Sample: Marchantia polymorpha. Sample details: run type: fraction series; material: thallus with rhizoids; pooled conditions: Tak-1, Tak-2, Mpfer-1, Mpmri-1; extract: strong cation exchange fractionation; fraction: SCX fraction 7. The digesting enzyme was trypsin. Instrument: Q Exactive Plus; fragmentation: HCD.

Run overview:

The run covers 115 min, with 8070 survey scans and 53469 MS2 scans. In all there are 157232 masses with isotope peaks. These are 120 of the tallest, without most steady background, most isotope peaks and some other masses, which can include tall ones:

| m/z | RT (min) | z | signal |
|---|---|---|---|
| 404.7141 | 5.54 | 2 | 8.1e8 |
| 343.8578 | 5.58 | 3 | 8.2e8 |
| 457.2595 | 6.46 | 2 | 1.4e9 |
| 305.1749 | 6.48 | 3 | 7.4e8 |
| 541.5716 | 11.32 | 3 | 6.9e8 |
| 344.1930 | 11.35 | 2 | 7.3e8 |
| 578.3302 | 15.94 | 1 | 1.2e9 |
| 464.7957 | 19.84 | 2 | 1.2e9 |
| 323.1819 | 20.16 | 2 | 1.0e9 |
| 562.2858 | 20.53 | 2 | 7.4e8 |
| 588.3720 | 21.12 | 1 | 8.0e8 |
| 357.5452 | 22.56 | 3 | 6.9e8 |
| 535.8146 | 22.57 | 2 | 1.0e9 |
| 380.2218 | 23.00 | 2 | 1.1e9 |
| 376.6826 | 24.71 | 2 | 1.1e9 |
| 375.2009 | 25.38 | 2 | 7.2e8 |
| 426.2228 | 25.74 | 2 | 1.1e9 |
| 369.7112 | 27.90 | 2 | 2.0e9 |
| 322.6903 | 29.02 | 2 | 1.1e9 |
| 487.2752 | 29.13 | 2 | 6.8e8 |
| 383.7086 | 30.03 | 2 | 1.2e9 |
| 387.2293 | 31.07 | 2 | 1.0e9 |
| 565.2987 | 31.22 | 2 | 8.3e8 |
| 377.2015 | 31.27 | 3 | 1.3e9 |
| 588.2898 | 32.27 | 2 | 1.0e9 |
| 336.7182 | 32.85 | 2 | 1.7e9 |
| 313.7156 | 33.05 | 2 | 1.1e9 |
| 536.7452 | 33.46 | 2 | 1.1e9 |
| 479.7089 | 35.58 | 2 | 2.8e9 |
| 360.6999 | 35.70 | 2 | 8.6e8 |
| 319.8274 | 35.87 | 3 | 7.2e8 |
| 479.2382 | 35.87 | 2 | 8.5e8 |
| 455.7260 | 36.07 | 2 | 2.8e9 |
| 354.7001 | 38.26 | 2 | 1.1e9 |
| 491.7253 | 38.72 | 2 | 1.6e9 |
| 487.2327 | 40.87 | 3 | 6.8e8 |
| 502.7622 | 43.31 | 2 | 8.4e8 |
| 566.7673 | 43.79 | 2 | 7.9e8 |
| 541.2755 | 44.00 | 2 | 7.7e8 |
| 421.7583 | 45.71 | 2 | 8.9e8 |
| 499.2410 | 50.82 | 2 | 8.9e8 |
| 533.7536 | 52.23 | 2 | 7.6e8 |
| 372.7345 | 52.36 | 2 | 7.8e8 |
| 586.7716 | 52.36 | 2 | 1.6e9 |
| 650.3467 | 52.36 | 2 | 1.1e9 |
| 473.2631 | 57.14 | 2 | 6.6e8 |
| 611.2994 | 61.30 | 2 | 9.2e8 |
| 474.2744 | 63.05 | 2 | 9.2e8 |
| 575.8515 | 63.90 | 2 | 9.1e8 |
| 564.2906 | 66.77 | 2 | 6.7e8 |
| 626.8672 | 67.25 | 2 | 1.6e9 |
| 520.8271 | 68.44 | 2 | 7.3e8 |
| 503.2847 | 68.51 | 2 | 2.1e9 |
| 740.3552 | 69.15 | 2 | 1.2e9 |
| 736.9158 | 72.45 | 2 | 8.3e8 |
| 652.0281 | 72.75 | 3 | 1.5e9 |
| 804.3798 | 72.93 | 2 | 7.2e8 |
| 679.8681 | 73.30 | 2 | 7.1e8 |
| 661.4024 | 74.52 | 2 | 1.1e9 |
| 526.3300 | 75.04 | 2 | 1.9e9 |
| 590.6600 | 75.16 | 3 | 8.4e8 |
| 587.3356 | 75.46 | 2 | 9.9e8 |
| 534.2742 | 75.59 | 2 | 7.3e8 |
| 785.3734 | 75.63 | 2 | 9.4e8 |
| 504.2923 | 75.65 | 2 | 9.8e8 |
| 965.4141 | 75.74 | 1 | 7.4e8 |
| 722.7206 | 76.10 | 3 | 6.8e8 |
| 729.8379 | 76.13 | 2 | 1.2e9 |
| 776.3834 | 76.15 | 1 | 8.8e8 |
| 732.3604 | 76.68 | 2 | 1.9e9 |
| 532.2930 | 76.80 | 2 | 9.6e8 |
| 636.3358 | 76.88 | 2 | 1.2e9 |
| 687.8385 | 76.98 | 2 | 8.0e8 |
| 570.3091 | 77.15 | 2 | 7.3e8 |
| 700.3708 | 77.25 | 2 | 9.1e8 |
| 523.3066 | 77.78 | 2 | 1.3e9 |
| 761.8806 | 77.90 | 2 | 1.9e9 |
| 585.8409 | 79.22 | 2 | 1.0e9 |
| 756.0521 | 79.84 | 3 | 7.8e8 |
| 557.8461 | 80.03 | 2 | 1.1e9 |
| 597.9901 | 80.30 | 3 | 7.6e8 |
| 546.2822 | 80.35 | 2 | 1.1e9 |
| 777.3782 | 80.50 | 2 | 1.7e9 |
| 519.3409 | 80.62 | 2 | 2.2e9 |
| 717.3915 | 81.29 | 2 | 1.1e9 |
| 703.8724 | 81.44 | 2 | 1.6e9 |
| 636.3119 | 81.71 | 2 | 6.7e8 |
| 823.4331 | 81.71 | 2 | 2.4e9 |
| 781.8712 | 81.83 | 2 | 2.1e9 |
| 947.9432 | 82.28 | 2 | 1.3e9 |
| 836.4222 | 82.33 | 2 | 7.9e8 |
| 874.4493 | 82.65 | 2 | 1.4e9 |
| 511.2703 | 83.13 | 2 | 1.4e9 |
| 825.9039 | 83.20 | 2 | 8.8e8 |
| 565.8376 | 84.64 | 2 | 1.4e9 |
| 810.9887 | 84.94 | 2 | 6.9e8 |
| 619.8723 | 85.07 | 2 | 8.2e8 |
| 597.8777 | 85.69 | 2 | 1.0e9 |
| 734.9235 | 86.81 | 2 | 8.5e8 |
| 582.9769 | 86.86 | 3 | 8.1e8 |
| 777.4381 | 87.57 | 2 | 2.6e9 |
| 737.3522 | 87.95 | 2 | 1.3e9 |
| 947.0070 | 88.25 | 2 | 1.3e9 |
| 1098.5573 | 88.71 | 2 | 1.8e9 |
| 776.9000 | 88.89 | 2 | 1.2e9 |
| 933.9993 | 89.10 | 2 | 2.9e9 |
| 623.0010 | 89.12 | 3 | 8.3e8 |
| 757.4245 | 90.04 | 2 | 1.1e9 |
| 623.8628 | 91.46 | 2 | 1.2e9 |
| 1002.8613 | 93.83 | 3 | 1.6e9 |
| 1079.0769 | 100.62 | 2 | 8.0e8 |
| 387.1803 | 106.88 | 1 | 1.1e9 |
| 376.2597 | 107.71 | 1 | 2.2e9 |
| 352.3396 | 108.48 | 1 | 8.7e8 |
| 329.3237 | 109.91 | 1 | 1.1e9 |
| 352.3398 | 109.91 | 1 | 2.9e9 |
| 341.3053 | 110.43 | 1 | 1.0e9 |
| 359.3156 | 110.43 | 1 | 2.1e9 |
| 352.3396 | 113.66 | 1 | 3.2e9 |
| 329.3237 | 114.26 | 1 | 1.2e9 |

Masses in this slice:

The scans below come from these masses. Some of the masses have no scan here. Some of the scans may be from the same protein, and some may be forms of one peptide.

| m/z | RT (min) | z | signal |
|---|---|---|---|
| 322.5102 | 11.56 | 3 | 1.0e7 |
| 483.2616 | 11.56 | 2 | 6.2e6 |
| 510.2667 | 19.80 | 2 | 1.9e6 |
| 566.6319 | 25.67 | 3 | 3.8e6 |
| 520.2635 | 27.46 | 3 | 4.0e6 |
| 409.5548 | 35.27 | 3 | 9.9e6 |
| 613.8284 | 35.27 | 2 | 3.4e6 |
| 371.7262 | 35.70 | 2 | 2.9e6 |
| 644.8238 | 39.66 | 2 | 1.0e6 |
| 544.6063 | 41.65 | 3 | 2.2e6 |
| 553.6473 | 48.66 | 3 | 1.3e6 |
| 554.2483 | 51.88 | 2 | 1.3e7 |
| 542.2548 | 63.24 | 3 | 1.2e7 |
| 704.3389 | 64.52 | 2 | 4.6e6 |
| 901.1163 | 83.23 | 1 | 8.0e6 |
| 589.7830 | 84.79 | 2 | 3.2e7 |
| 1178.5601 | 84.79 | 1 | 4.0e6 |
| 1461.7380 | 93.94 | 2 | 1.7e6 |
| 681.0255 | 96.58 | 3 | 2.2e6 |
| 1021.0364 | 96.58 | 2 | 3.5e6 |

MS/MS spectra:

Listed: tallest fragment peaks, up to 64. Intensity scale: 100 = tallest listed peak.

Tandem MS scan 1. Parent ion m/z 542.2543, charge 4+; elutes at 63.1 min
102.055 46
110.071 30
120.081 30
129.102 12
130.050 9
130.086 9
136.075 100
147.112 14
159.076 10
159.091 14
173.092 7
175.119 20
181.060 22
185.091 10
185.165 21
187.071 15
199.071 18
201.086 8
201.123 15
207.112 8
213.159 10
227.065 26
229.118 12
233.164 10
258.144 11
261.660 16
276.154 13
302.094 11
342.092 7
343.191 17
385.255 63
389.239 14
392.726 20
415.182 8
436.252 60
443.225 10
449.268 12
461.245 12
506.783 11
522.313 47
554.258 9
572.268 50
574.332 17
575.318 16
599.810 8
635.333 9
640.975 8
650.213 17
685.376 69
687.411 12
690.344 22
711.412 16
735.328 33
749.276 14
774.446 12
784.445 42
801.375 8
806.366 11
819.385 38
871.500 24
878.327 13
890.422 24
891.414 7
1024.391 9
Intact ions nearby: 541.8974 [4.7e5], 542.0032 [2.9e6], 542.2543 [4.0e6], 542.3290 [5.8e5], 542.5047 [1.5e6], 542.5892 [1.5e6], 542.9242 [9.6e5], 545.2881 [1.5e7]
Best hit: EDDGNHVEADADIVYHPIR with an M+1 precursor (prob. 99%)
Protein: Uncharacterized protein (Mp_6g04440, A0AAF6BNG1)
Identified fragments: a1 at 102.055, imm. H at 110.071, imm. Y at 136.075, internal-AD-CO at 159.076, internal-EA-CO at 173.092, y1 at 175.119, internal-IV-CO at 185.165, internal-AD at 187.071, internal-EA at 201.086, internal-VE-CO at 201.123, internal-IV at 213.159, b2-H2O at 227.065, internal-VE at 229.118, y4^2 at 261.660, b3-H2O at 342.092, y5^2 at 343.191, y3 at 385.255, y6^2 at 392.726, internal-VEAD at 415.182, y7^2 at 449.268, y8^2 at 506.783, y4 at 522.313, y10^2 at 599.810, y11^2 at 635.333, y17^3 at 640.975, b6-H2O at 650.213, y5 at 685.376, b7-H2O at 749.276, y6 at 784.445, b8-H2O at 878.327

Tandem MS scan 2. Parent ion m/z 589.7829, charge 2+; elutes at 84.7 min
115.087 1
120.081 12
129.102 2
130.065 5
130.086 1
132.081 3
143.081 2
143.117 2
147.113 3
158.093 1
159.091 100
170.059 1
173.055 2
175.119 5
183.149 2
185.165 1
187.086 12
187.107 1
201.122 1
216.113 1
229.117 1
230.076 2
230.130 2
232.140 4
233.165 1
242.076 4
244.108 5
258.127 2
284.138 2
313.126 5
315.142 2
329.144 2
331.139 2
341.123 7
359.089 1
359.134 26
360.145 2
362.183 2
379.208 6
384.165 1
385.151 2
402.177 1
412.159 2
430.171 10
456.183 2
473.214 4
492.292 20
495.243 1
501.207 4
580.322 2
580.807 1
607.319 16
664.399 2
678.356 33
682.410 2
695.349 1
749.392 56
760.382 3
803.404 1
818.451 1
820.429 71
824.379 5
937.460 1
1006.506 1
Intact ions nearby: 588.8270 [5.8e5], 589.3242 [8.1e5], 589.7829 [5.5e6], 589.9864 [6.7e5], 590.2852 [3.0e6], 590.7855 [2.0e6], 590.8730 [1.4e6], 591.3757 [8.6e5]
Best hit: DGWAAADIFGR (prob. 99%)
Protein: Inosine-5'-monophosphate dehydrogenase (AXG93_4201s1090, A0A176WAX8)
Identified fragments: internal-AA-CO at 115.087, imm. F at 120.081, internal-AA at 143.081, y1-NH3 at 158.093, imm. W at 159.091, b2 at 173.055, y1 at 175.119, internal-DI-CO at 201.122, internal-GW-CO at 216.113, internal-DI at 229.117, y2 at 232.140, internal-GW at 244.108, internal-GWA at 315.142, internal-AAAD at 329.144, a3 at 331.139, b3-H2O at 341.123, b3 at 359.134, y3-NH3 at 362.183, y3 at 379.208, a4 at 402.177, b4-H2O at 412.159, b4 at 430.171, a5 at 473.214, y4 at 492.292, y9-NH3^2 at 495.243, b5 at 501.207, y5 at 607.319, y6 at 678.356, y7 at 749.392, y8-NH3 at 803.404, y8 at 820.429, y9 at 1006.506

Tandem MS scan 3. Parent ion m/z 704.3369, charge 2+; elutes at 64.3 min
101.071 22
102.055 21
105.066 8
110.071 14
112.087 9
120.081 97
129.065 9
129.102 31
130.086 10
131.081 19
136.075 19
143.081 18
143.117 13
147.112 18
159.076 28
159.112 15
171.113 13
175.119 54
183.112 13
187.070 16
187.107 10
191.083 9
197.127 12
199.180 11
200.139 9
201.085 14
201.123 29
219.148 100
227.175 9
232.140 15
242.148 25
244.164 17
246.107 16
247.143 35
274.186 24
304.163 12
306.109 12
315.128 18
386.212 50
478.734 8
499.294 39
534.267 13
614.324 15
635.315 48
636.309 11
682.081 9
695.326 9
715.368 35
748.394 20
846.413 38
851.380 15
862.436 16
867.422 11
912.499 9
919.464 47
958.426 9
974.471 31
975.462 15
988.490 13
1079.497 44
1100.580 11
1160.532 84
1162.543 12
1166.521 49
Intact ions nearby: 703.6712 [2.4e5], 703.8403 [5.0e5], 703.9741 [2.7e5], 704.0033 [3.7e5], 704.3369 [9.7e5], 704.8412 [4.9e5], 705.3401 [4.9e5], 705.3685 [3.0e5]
Best hit: GALSC(cam)GNITMEVR (prob. 99%)
Protein: Inosine-5'-monophosphate dehydrogenase (AXG93_4201s1090, A0A176WAX8)
Identified fragments: a2 at 101.071, imm. E at 102.055, imm. R-NH3 at 112.087, b2 at 129.065, y1 at 175.119, b3 at 242.148, y2 at 274.186, y4 at 534.267, y5 at 635.315, p-H2O^2 at 695.326, y6 at 748.394, y7 at 862.436, y8 at 919.464, y9 at 1079.497, y10 at 1166.521

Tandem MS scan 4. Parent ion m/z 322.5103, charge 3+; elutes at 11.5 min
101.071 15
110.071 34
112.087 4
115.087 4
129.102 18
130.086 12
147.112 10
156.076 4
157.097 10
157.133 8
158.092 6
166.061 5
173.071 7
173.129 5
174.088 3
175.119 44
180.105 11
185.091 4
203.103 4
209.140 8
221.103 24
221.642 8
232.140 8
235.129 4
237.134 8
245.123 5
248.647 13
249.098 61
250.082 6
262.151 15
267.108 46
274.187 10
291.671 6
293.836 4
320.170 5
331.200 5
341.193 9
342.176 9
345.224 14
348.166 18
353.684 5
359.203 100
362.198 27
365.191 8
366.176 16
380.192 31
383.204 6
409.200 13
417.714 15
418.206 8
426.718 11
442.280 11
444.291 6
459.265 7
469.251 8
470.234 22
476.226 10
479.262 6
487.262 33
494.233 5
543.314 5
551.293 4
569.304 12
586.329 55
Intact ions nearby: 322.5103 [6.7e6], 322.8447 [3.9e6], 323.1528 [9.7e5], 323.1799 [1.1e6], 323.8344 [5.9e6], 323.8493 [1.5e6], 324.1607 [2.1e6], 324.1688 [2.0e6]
Best hit: IEHVQPSR (prob. 99%)
Protein: 60S ribosomal protein L21 (AXG93_3893s1150, A0A176WA97)
Identified fragments: imm. Q at 101.071, imm. H at 110.071, imm. R-NH3 at 112.087, internal-PS-CO at 157.097, y1-NH3 at 158.092, y1 at 175.119, y3^2 at 180.105, internal-PS at 185.091, internal-HV-CO at 209.140, y4-H2O^2 at 235.129, internal-HV at 237.134, y2-NH3 at 245.123, internal-EH-H2O at 249.098, y2 at 262.151, internal-EH at 267.108, y3-H2O at 341.193, y3-NH3 at 342.176, internal-EHV-H2O at 348.166, y6-NH3^2 at 353.684, y3 at 359.203, y6^2 at 362.198, internal-HVQ at 365.191, internal-EHV at 366.176, b3 at 380.192, y7-H2O^2 at 417.714, y7-NH3^2 at 418.206, y7^2 at 426.718, y4-H2O at 469.251, y4-NH3 at 470.234, b4 at 479.262, y4 at 487.262, internal-EHVQ at 494.233, y5-NH3 at 569.304, y5 at 586.329

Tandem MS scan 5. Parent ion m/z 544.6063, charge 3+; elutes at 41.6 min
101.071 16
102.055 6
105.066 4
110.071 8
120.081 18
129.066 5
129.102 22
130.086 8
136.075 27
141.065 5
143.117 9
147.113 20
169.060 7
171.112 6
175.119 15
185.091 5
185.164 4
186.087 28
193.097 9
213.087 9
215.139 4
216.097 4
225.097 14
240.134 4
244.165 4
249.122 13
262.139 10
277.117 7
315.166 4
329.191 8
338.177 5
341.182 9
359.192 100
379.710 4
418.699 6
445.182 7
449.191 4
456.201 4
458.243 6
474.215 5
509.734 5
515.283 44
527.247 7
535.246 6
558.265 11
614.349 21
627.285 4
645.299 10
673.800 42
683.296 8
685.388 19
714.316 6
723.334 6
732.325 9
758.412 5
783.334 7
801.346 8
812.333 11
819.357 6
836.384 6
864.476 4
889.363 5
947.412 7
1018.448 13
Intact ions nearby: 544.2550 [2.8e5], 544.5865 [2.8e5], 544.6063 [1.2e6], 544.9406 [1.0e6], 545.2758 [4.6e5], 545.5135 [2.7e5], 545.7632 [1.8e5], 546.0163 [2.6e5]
Best hit: GYSHLSSSQAVGVPDK (prob. 99%)
Protein: non-specific serine/threonine protein kinase (Mp_3g04270, A0AAF6AXB7)
Identified fragments: imm. Q at 101.071, imm. H at 110.071, y1-H2O at 129.102, y1-NH3 at 130.086, imm. Y at 136.075, internal-AV-CO at 143.117, y1 at 147.113, internal-AV at 171.112, internal-PD-CO at 185.091, a2 at 193.097, internal-PD at 213.087, internal-SQ at 216.097, internal-SH at 225.097, y2 at 262.139, y3-H2O at 341.182, y3 at 359.192, b4 at 445.182, b9^2 at 474.215, b10^2 at 509.734, y5 at 515.283, b5 at 558.265, y6 at 614.349, b6-H2O at 627.285, b6 at 645.299, y7 at 685.388, b7-H2O at 714.316, b7 at 732.325, b8-H2O at 801.346, b8 at 819.357, b9 at 947.412, b10 at 1018.448

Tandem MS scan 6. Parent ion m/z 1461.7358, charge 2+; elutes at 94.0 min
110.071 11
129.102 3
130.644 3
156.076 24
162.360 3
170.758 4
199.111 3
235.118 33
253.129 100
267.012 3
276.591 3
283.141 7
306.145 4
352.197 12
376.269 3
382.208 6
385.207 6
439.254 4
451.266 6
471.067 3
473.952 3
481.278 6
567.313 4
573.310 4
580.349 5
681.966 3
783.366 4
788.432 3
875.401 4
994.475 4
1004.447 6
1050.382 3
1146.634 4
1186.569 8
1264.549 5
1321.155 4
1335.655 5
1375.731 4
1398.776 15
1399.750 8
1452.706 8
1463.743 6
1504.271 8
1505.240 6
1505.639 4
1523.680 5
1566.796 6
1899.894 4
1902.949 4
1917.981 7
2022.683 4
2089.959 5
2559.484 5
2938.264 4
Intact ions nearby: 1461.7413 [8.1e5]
Best hit: unknown

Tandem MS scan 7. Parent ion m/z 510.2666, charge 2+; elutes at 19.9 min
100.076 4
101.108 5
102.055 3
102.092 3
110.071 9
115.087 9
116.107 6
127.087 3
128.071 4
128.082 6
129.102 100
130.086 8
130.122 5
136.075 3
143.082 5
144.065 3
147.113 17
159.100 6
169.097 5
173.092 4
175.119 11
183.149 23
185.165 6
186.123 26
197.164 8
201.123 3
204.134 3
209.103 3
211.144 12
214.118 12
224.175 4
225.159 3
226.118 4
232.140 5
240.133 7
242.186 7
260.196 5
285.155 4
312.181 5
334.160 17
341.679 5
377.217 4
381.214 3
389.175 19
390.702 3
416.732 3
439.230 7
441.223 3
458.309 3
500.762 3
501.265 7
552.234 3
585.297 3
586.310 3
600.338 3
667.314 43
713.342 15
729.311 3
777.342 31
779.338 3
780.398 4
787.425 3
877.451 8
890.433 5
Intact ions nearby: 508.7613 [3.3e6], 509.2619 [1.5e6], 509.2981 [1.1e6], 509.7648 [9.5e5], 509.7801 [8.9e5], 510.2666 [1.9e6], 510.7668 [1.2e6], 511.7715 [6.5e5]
Best hit: AAPLPEEHR (prob. 99%)
Protein: Uncharacterized protein (Mp_6g04440, A0AAF6BNG1)
Identified fragments: imm. E at 102.055, imm. H at 110.071, a2 at 115.087, b2 at 143.082, y1 at 175.119, b3 at 240.133, y2 at 312.181, y5^2 at 334.160, y6^2 at 390.702, y7^2 at 439.230, y3 at 441.223, p-H2O^2 at 501.265, y5 at 667.314, y6 at 780.398, y7 at 877.451

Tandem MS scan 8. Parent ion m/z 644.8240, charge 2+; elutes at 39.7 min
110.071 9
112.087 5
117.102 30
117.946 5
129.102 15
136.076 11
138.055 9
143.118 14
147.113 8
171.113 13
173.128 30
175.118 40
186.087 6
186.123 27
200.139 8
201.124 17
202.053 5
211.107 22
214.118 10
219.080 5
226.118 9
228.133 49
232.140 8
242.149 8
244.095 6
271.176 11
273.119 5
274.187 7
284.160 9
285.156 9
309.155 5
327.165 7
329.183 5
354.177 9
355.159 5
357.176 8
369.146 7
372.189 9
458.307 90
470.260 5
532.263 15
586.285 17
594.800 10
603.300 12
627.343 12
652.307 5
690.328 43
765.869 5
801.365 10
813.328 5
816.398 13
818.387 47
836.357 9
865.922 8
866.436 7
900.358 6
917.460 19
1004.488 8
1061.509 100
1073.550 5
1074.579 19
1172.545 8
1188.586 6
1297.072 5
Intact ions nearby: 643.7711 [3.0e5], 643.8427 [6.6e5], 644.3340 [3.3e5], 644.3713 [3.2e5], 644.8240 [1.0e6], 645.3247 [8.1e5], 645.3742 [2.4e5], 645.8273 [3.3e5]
Best hit: VQGSVQSAGGWGR (prob. 99%)
Protein: non-specific serine/threonine protein kinase (Mp_3g04270, A0AAF6AXB7)
Identified fragments: imm. R-NH3 at 112.087, y1 at 175.118, internal-QG at 186.087, a2 at 200.139, b2-NH3 at 211.107, b2 at 228.133, y2 at 232.140, internal-QGS at 273.119, b3 at 285.156, b4-H2O at 354.177, b4-NH3 at 355.159, b4 at 372.189, y5 at 532.263, y12-H2O^2 at 586.285, y6 at 603.300, y7 at 690.328, y8-NH3 at 801.365, y8 at 818.387, y9 at 917.460, y10 at 1004.488, y11 at 1061.509, y12-NH3 at 1172.545

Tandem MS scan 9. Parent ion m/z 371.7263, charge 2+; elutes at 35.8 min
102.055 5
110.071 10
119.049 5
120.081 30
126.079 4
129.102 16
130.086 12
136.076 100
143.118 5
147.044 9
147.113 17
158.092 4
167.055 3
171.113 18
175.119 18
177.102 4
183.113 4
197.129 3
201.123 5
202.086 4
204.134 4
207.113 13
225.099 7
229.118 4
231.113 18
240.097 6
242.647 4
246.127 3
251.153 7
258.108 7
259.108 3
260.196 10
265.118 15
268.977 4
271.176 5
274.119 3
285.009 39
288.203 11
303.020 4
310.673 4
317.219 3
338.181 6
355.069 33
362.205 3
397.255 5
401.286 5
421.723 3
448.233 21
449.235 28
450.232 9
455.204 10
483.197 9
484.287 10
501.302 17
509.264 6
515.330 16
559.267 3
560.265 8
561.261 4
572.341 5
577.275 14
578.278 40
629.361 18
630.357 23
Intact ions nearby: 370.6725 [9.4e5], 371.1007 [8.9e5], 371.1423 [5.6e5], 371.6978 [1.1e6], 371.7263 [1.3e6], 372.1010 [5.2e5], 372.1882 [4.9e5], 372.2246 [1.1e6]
Best hit: LGAPSLGK (prob. 90%)
Protein: Inosine-5'-monophosphate dehydrogenase (AXG93_4201s1090, A0A176WAX8)
Identified fragments: y1-H2O at 129.102, y1-NH3 at 130.086, a2 at 143.118, y1 at 147.113, b2 at 171.113, y2 at 204.134, y5^2 at 251.153, y3 at 317.219, y5 at 501.302, y6 at 572.341, y7 at 629.361

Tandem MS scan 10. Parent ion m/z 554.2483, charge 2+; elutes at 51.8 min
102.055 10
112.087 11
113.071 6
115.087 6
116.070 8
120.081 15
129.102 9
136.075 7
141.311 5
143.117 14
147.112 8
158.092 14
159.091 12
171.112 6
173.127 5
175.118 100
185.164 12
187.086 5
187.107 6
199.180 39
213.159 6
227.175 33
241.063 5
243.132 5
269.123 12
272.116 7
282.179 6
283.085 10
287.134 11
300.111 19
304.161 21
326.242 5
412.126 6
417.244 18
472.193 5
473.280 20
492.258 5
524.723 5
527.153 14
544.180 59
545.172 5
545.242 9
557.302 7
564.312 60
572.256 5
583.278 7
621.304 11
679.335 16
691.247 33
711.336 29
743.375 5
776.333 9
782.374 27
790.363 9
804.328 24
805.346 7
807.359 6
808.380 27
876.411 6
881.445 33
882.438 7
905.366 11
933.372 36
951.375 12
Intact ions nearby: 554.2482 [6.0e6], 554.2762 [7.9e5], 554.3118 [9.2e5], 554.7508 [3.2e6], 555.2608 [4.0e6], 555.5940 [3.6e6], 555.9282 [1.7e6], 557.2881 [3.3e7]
Best hit: C(pyrocam)REDFIER (prob. 75%)
Protein: 60S ribosomal protein L21 (AXG93_3893s1150, A0A176WA97), if the peptide is right
Identified fragments: imm. E at 102.055, imm. R-NH3 at 112.087, imm. F at 120.081, y1-NH3 at 158.092, y1 at 175.118, internal-IE at 243.132, a2 at 272.116, b2-NH3 at 283.085, y2-NH3 at 287.134, b2 at 300.111, y2 at 304.161, b3-NH3 at 412.126, y3 at 417.244, b4-NH3 at 527.153, b4 at 544.180, p-H2O^2 at 545.242, y4 at 564.312, y5 at 679.335, b5 at 691.247, a6 at 776.333, y6-H2O at 790.363, b6 at 804.328, y6 at 808.380, b7 at 933.372

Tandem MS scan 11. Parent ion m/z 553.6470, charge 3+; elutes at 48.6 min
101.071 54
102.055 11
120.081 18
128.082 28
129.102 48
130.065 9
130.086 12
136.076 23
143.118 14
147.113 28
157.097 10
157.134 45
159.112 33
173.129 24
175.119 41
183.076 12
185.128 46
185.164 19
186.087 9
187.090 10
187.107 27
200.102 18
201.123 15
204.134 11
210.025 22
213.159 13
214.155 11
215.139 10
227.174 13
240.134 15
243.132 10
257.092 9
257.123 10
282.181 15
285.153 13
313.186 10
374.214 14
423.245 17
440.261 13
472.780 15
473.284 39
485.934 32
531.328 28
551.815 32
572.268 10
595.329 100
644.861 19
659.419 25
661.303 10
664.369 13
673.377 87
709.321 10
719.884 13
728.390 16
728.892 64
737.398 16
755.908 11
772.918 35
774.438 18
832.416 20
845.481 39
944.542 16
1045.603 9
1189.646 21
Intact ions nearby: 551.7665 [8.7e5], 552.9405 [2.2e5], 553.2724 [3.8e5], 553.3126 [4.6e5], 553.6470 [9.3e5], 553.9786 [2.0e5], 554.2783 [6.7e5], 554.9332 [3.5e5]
Best hit: IAQGVSGTVADKGSVLR with an M+1 precursor (prob. 99%)
Protein: Inosine-5'-monophosphate dehydrogenase (AXG93_4201s1090, A0A176WAX8)
Identified fragments: imm. Q at 101.071, internal-GV-CO at 129.102, internal-GV at 157.097, a2 at 157.134, internal-VS-CO at 159.112, internal-TV-CO at 173.129, y1 at 175.119, b2 at 185.128, internal-VL-CO at 185.164, internal-QG at 186.087, internal-VS at 187.107, internal-AQ at 200.102, internal-TV at 201.123, internal-VL at 213.159, internal-AQG at 257.123, internal-QGV at 285.153, b3 at 313.186, y8^2 at 423.245, y9^2 at 472.780, y9^2 13C at 473.284, y5 at 531.328, y11^2 at 551.815, y12^2 at 595.329, y13^2 at 644.861, y6 at 659.419, y14-H2O^2 at 664.369, y14^2 at 673.377, y15-H2O^2 at 728.390, y15-NH3^2 at 728.892, y15^2 at 737.398, y16^2 at 772.918, y7 at 774.438, y8 at 845.481, y9 at 944.542, y10 at 1045.603, y12 at 1189.646

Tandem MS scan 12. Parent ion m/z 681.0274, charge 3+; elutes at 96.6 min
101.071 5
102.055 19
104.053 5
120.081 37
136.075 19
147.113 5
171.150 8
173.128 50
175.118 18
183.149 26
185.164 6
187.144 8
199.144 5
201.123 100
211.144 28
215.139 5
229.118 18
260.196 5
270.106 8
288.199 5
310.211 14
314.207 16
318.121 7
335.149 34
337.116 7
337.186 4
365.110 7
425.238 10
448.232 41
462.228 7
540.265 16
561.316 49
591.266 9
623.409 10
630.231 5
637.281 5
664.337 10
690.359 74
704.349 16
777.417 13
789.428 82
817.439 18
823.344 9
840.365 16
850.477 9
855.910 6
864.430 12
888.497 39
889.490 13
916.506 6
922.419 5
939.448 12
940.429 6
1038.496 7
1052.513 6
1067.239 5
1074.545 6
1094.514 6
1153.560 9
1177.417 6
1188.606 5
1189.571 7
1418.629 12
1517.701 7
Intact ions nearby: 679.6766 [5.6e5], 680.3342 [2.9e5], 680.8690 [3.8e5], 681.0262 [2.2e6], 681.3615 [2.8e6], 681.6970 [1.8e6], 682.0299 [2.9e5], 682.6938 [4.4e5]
Best hit: SLLPLVDDNGEVVELLC(cam)R (prob. 99%)
Protein: Inosine-5'-monophosphate dehydrogenase (AXG93_4201s1090, A0A176WAX8)
Identified fragments: imm. E at 102.055, internal-VV-CO at 171.150, a2 at 173.128, y1 at 175.118, internal-LP-CO at 183.149, internal-VV at 199.144, b2 at 201.123, internal-LP at 211.144, internal-EV at 229.118, internal-PLV at 310.211, b3 at 314.207, y2-NH3 at 318.121, y2 at 335.149, internal-PLVD at 425.238, y3 at 448.232, internal-PLVDD at 540.265, y4 at 561.316, b6 at 623.409, y5 at 690.359, y6 at 789.428, y15-NH3^2 at 855.910, y15^2 at 864.430, y7 at 888.497, y9 at 1074.545, b11 at 1153.560, y10 at 1188.606, y13 at 1517.701

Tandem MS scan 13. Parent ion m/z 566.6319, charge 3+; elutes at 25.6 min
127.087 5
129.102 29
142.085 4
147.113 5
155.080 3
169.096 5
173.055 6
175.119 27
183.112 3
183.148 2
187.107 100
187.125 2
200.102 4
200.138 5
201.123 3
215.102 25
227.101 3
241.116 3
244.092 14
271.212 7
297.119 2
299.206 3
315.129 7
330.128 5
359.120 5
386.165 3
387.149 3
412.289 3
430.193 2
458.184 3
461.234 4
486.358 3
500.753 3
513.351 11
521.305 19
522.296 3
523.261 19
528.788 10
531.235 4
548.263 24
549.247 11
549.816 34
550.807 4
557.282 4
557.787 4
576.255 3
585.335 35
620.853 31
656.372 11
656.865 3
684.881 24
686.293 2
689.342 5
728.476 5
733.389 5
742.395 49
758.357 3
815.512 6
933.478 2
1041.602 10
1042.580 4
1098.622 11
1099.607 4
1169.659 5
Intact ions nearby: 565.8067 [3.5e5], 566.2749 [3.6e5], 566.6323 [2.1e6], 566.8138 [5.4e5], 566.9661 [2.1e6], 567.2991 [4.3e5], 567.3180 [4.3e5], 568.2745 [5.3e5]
Best hit: DVDGAAAGPESSKPIKR (prob. 99%)
Protein: UPF3 domain-containing protein (AXG93_620s1130, A0A176VTS4)
Identified fragments: internal-GP-CO at 127.087, internal-GP at 155.080, internal-DG at 173.055, y1 at 175.119, a2 at 187.107, internal-GAA at 200.102, y3-NH3^2 at 200.138, b2 at 215.102, internal-PE at 227.101, internal-DGA at 244.092, internal-DGAA at 315.129, b3 at 330.128, b4 at 387.149, a5 at 430.193, b5 at 458.184, y4 at 513.351, y9^2 at 521.305, y10^2 at 549.816, y11^2 at 585.335, y12^2 at 620.853, y13^2 at 656.372, y14^2 at 684.881, b15-H2O^2 at 689.342, y6 at 728.476, y15-H2O^2 at 733.389, y15^2 at 742.395, y7 at 815.512, y9 at 1041.602, y10 at 1098.622, y11 at 1169.659

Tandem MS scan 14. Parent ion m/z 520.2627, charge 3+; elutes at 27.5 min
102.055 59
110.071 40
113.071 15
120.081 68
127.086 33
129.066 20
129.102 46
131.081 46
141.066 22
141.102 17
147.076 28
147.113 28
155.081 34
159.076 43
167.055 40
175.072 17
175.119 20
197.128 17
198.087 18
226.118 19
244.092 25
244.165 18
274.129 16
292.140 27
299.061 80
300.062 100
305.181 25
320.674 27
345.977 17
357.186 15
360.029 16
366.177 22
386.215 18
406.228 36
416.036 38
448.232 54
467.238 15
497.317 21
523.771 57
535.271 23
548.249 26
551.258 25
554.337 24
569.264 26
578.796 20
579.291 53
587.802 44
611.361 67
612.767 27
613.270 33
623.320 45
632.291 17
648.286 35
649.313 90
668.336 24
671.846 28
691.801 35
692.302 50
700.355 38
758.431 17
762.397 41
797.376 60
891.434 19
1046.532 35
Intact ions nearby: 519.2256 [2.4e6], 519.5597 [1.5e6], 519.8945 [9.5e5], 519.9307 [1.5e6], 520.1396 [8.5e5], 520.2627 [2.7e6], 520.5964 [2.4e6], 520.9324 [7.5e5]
Best hit: ISHGSSVEINETGTK (prob. 99%)
Protein: RNA 3'-terminal phosphate cyclase domain-containing protein (AXG93_3437s1010, A0A176W071)
Identified fragments: imm. E at 102.055, imm. H at 110.071, y1-H2O at 129.102, y1 at 147.113, y3 at 305.181, y4 at 406.228, y5 at 535.271, b6-H2O at 551.258, b6 at 569.264, y6-NH3 at 632.291, y6 at 649.313, b7 at 668.336, y7 at 762.397, b8 at 797.376, y8 at 891.434
Another precursor seems to contribute: ASGPAQGSGSFGGPRPK (3+, m/z 519.93): b2 at 159.076, y2 at 244.165, y4 at 497.317, y5 at 554.337, y6 at 611.361, y7 at 758.431, y11 at 1046.532

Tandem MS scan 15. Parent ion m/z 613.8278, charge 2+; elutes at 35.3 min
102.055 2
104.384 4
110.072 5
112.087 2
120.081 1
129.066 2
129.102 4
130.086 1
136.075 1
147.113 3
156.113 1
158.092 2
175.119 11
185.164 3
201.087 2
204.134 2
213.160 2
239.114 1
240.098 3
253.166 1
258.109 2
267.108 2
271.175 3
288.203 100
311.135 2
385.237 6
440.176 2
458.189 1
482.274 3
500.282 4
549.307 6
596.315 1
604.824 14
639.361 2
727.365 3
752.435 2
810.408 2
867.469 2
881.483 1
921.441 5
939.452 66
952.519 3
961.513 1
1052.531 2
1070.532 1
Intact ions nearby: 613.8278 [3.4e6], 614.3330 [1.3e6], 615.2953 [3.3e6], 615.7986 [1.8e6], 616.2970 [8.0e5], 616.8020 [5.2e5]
Best hit: EQAEIRPDLR (prob. 99%)
Protein: non-specific serine/threonine protein kinase (Mp_3g04270, A0AAF6AXB7)
Identified fragments: a1 at 102.055, imm. R-NH3 at 112.087, y1-NH3 at 158.092, y1 at 175.119, internal-AE at 201.087, b2-H2O at 240.098, b2 at 258.109, y2-NH3 at 271.175, y2 at 288.203, b3-H2O at 311.135, y6^2 at 385.237, b4-H2O at 440.176, b4 at 458.189, y4-H2O at 482.274, y4 at 500.282, y9^2 at 549.307, p-H2O^2 at 604.824, y5-NH3 at 639.361, b6 at 727.365, y6-NH3 at 752.435, y7-NH3 at 881.483, b8-H2O at 921.441, b8 at 939.452, y8-NH3 at 952.519, b9 at 1052.531

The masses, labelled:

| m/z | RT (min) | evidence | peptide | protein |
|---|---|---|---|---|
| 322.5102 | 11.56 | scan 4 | IEHVQPSR | 60S ribosomal protein L21 (A0A176WA97) |
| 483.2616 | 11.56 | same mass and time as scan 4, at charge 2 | IEHVQPSR | 60S ribosomal protein L21 (A0A176WA97) |
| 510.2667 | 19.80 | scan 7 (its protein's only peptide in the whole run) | AAPLPEEHR | Uncharacterized protein (A0AAF6BNG1) (rests on one peptide) |
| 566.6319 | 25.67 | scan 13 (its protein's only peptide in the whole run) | DVDGAAAGPESSKPIKR | UPF3 domain-containing protein (A0A176VTS4) (rests on one peptide) |
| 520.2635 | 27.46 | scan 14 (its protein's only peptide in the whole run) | ISHGSSVEINETGTK | RNA 3'-terminal phosphate cyclase domain-containing protein (A0A176W071) (rests on one peptide) |
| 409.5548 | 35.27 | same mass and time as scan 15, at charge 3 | EQAEIRPDLR | non-specific serine/threonine protein kinase (A0AAF6AXB7) |
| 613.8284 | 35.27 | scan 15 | EQAEIRPDLR | non-specific serine/threonine protein kinase (A0AAF6AXB7) |
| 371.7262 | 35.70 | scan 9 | LGAPSLGK | Inosine-5'-monophosphate dehydrogenase (A0A176WAX8) |
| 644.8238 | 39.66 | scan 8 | VQGSVQSAGGWGR | non-specific serine/threonine protein kinase (A0AAF6AXB7) |
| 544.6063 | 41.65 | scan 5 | GYSHLSSSQAVGVPDK | non-specific serine/threonine protein kinase (A0AAF6AXB7) |
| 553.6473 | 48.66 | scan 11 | IAQGVSGTVADKGSVLR with an M+1 precursor | Inosine-5'-monophosphate dehydrogenase (A0A176WAX8) |
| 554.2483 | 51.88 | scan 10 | C(pyrocam)REDFIER (uncertain) | 60S ribosomal protein L21 (A0A176WA97), if the peptide is right |
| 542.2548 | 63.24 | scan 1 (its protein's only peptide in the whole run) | EDDGNHVEADADIVYHPIR with an M+1 precursor | Uncharacterized protein (A0AAF6BNG1) (rests on one peptide) |
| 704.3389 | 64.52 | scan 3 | GALSC(cam)GNITMEVR | Inosine-5'-monophosphate dehydrogenase (A0A176WAX8) |
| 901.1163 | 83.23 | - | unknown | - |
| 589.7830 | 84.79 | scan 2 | DGWAAADIFGR | Inosine-5'-monophosphate dehydrogenase (A0A176WAX8) |
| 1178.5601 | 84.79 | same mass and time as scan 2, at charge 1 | DGWAAADIFGR | Inosine-5'-monophosphate dehydrogenase (A0A176WAX8) |
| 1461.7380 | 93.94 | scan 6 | unknown | - |
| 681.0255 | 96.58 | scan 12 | SLLPLVDDNGEVVELLC(cam)R | Inosine-5'-monophosphate dehydrogenase (A0A176WAX8) |
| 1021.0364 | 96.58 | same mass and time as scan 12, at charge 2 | SLLPLVDDNGEVVELLC(cam)R | Inosine-5'-monophosphate dehydrogenase (A0A176WAX8) |

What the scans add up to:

- Scans 1 and 7: 2 peptides of Uncharacterized protein (Mp_6g04440, A0AAF6BNG1). These scans cover residues 13-31 and 142-150 of its 191 residues.
- Scans 2, 3, 9, 11 and 12: 5 peptides of Inosine-5'-monophosphate dehydrogenase (AXG93_4201s1090, A0A176WAX8). These scans cover residues 12-22, 199-216, 228-235, 432-448 and 474-486 of its 507 residues.
- Scans 5, 8 and 15: 3 peptides of non-specific serine/threonine protein kinase (Mp_3g04270, A0AAF6AXB7). These scans cover residues 316-325, 434-446 and 472-487 of its 785 residues.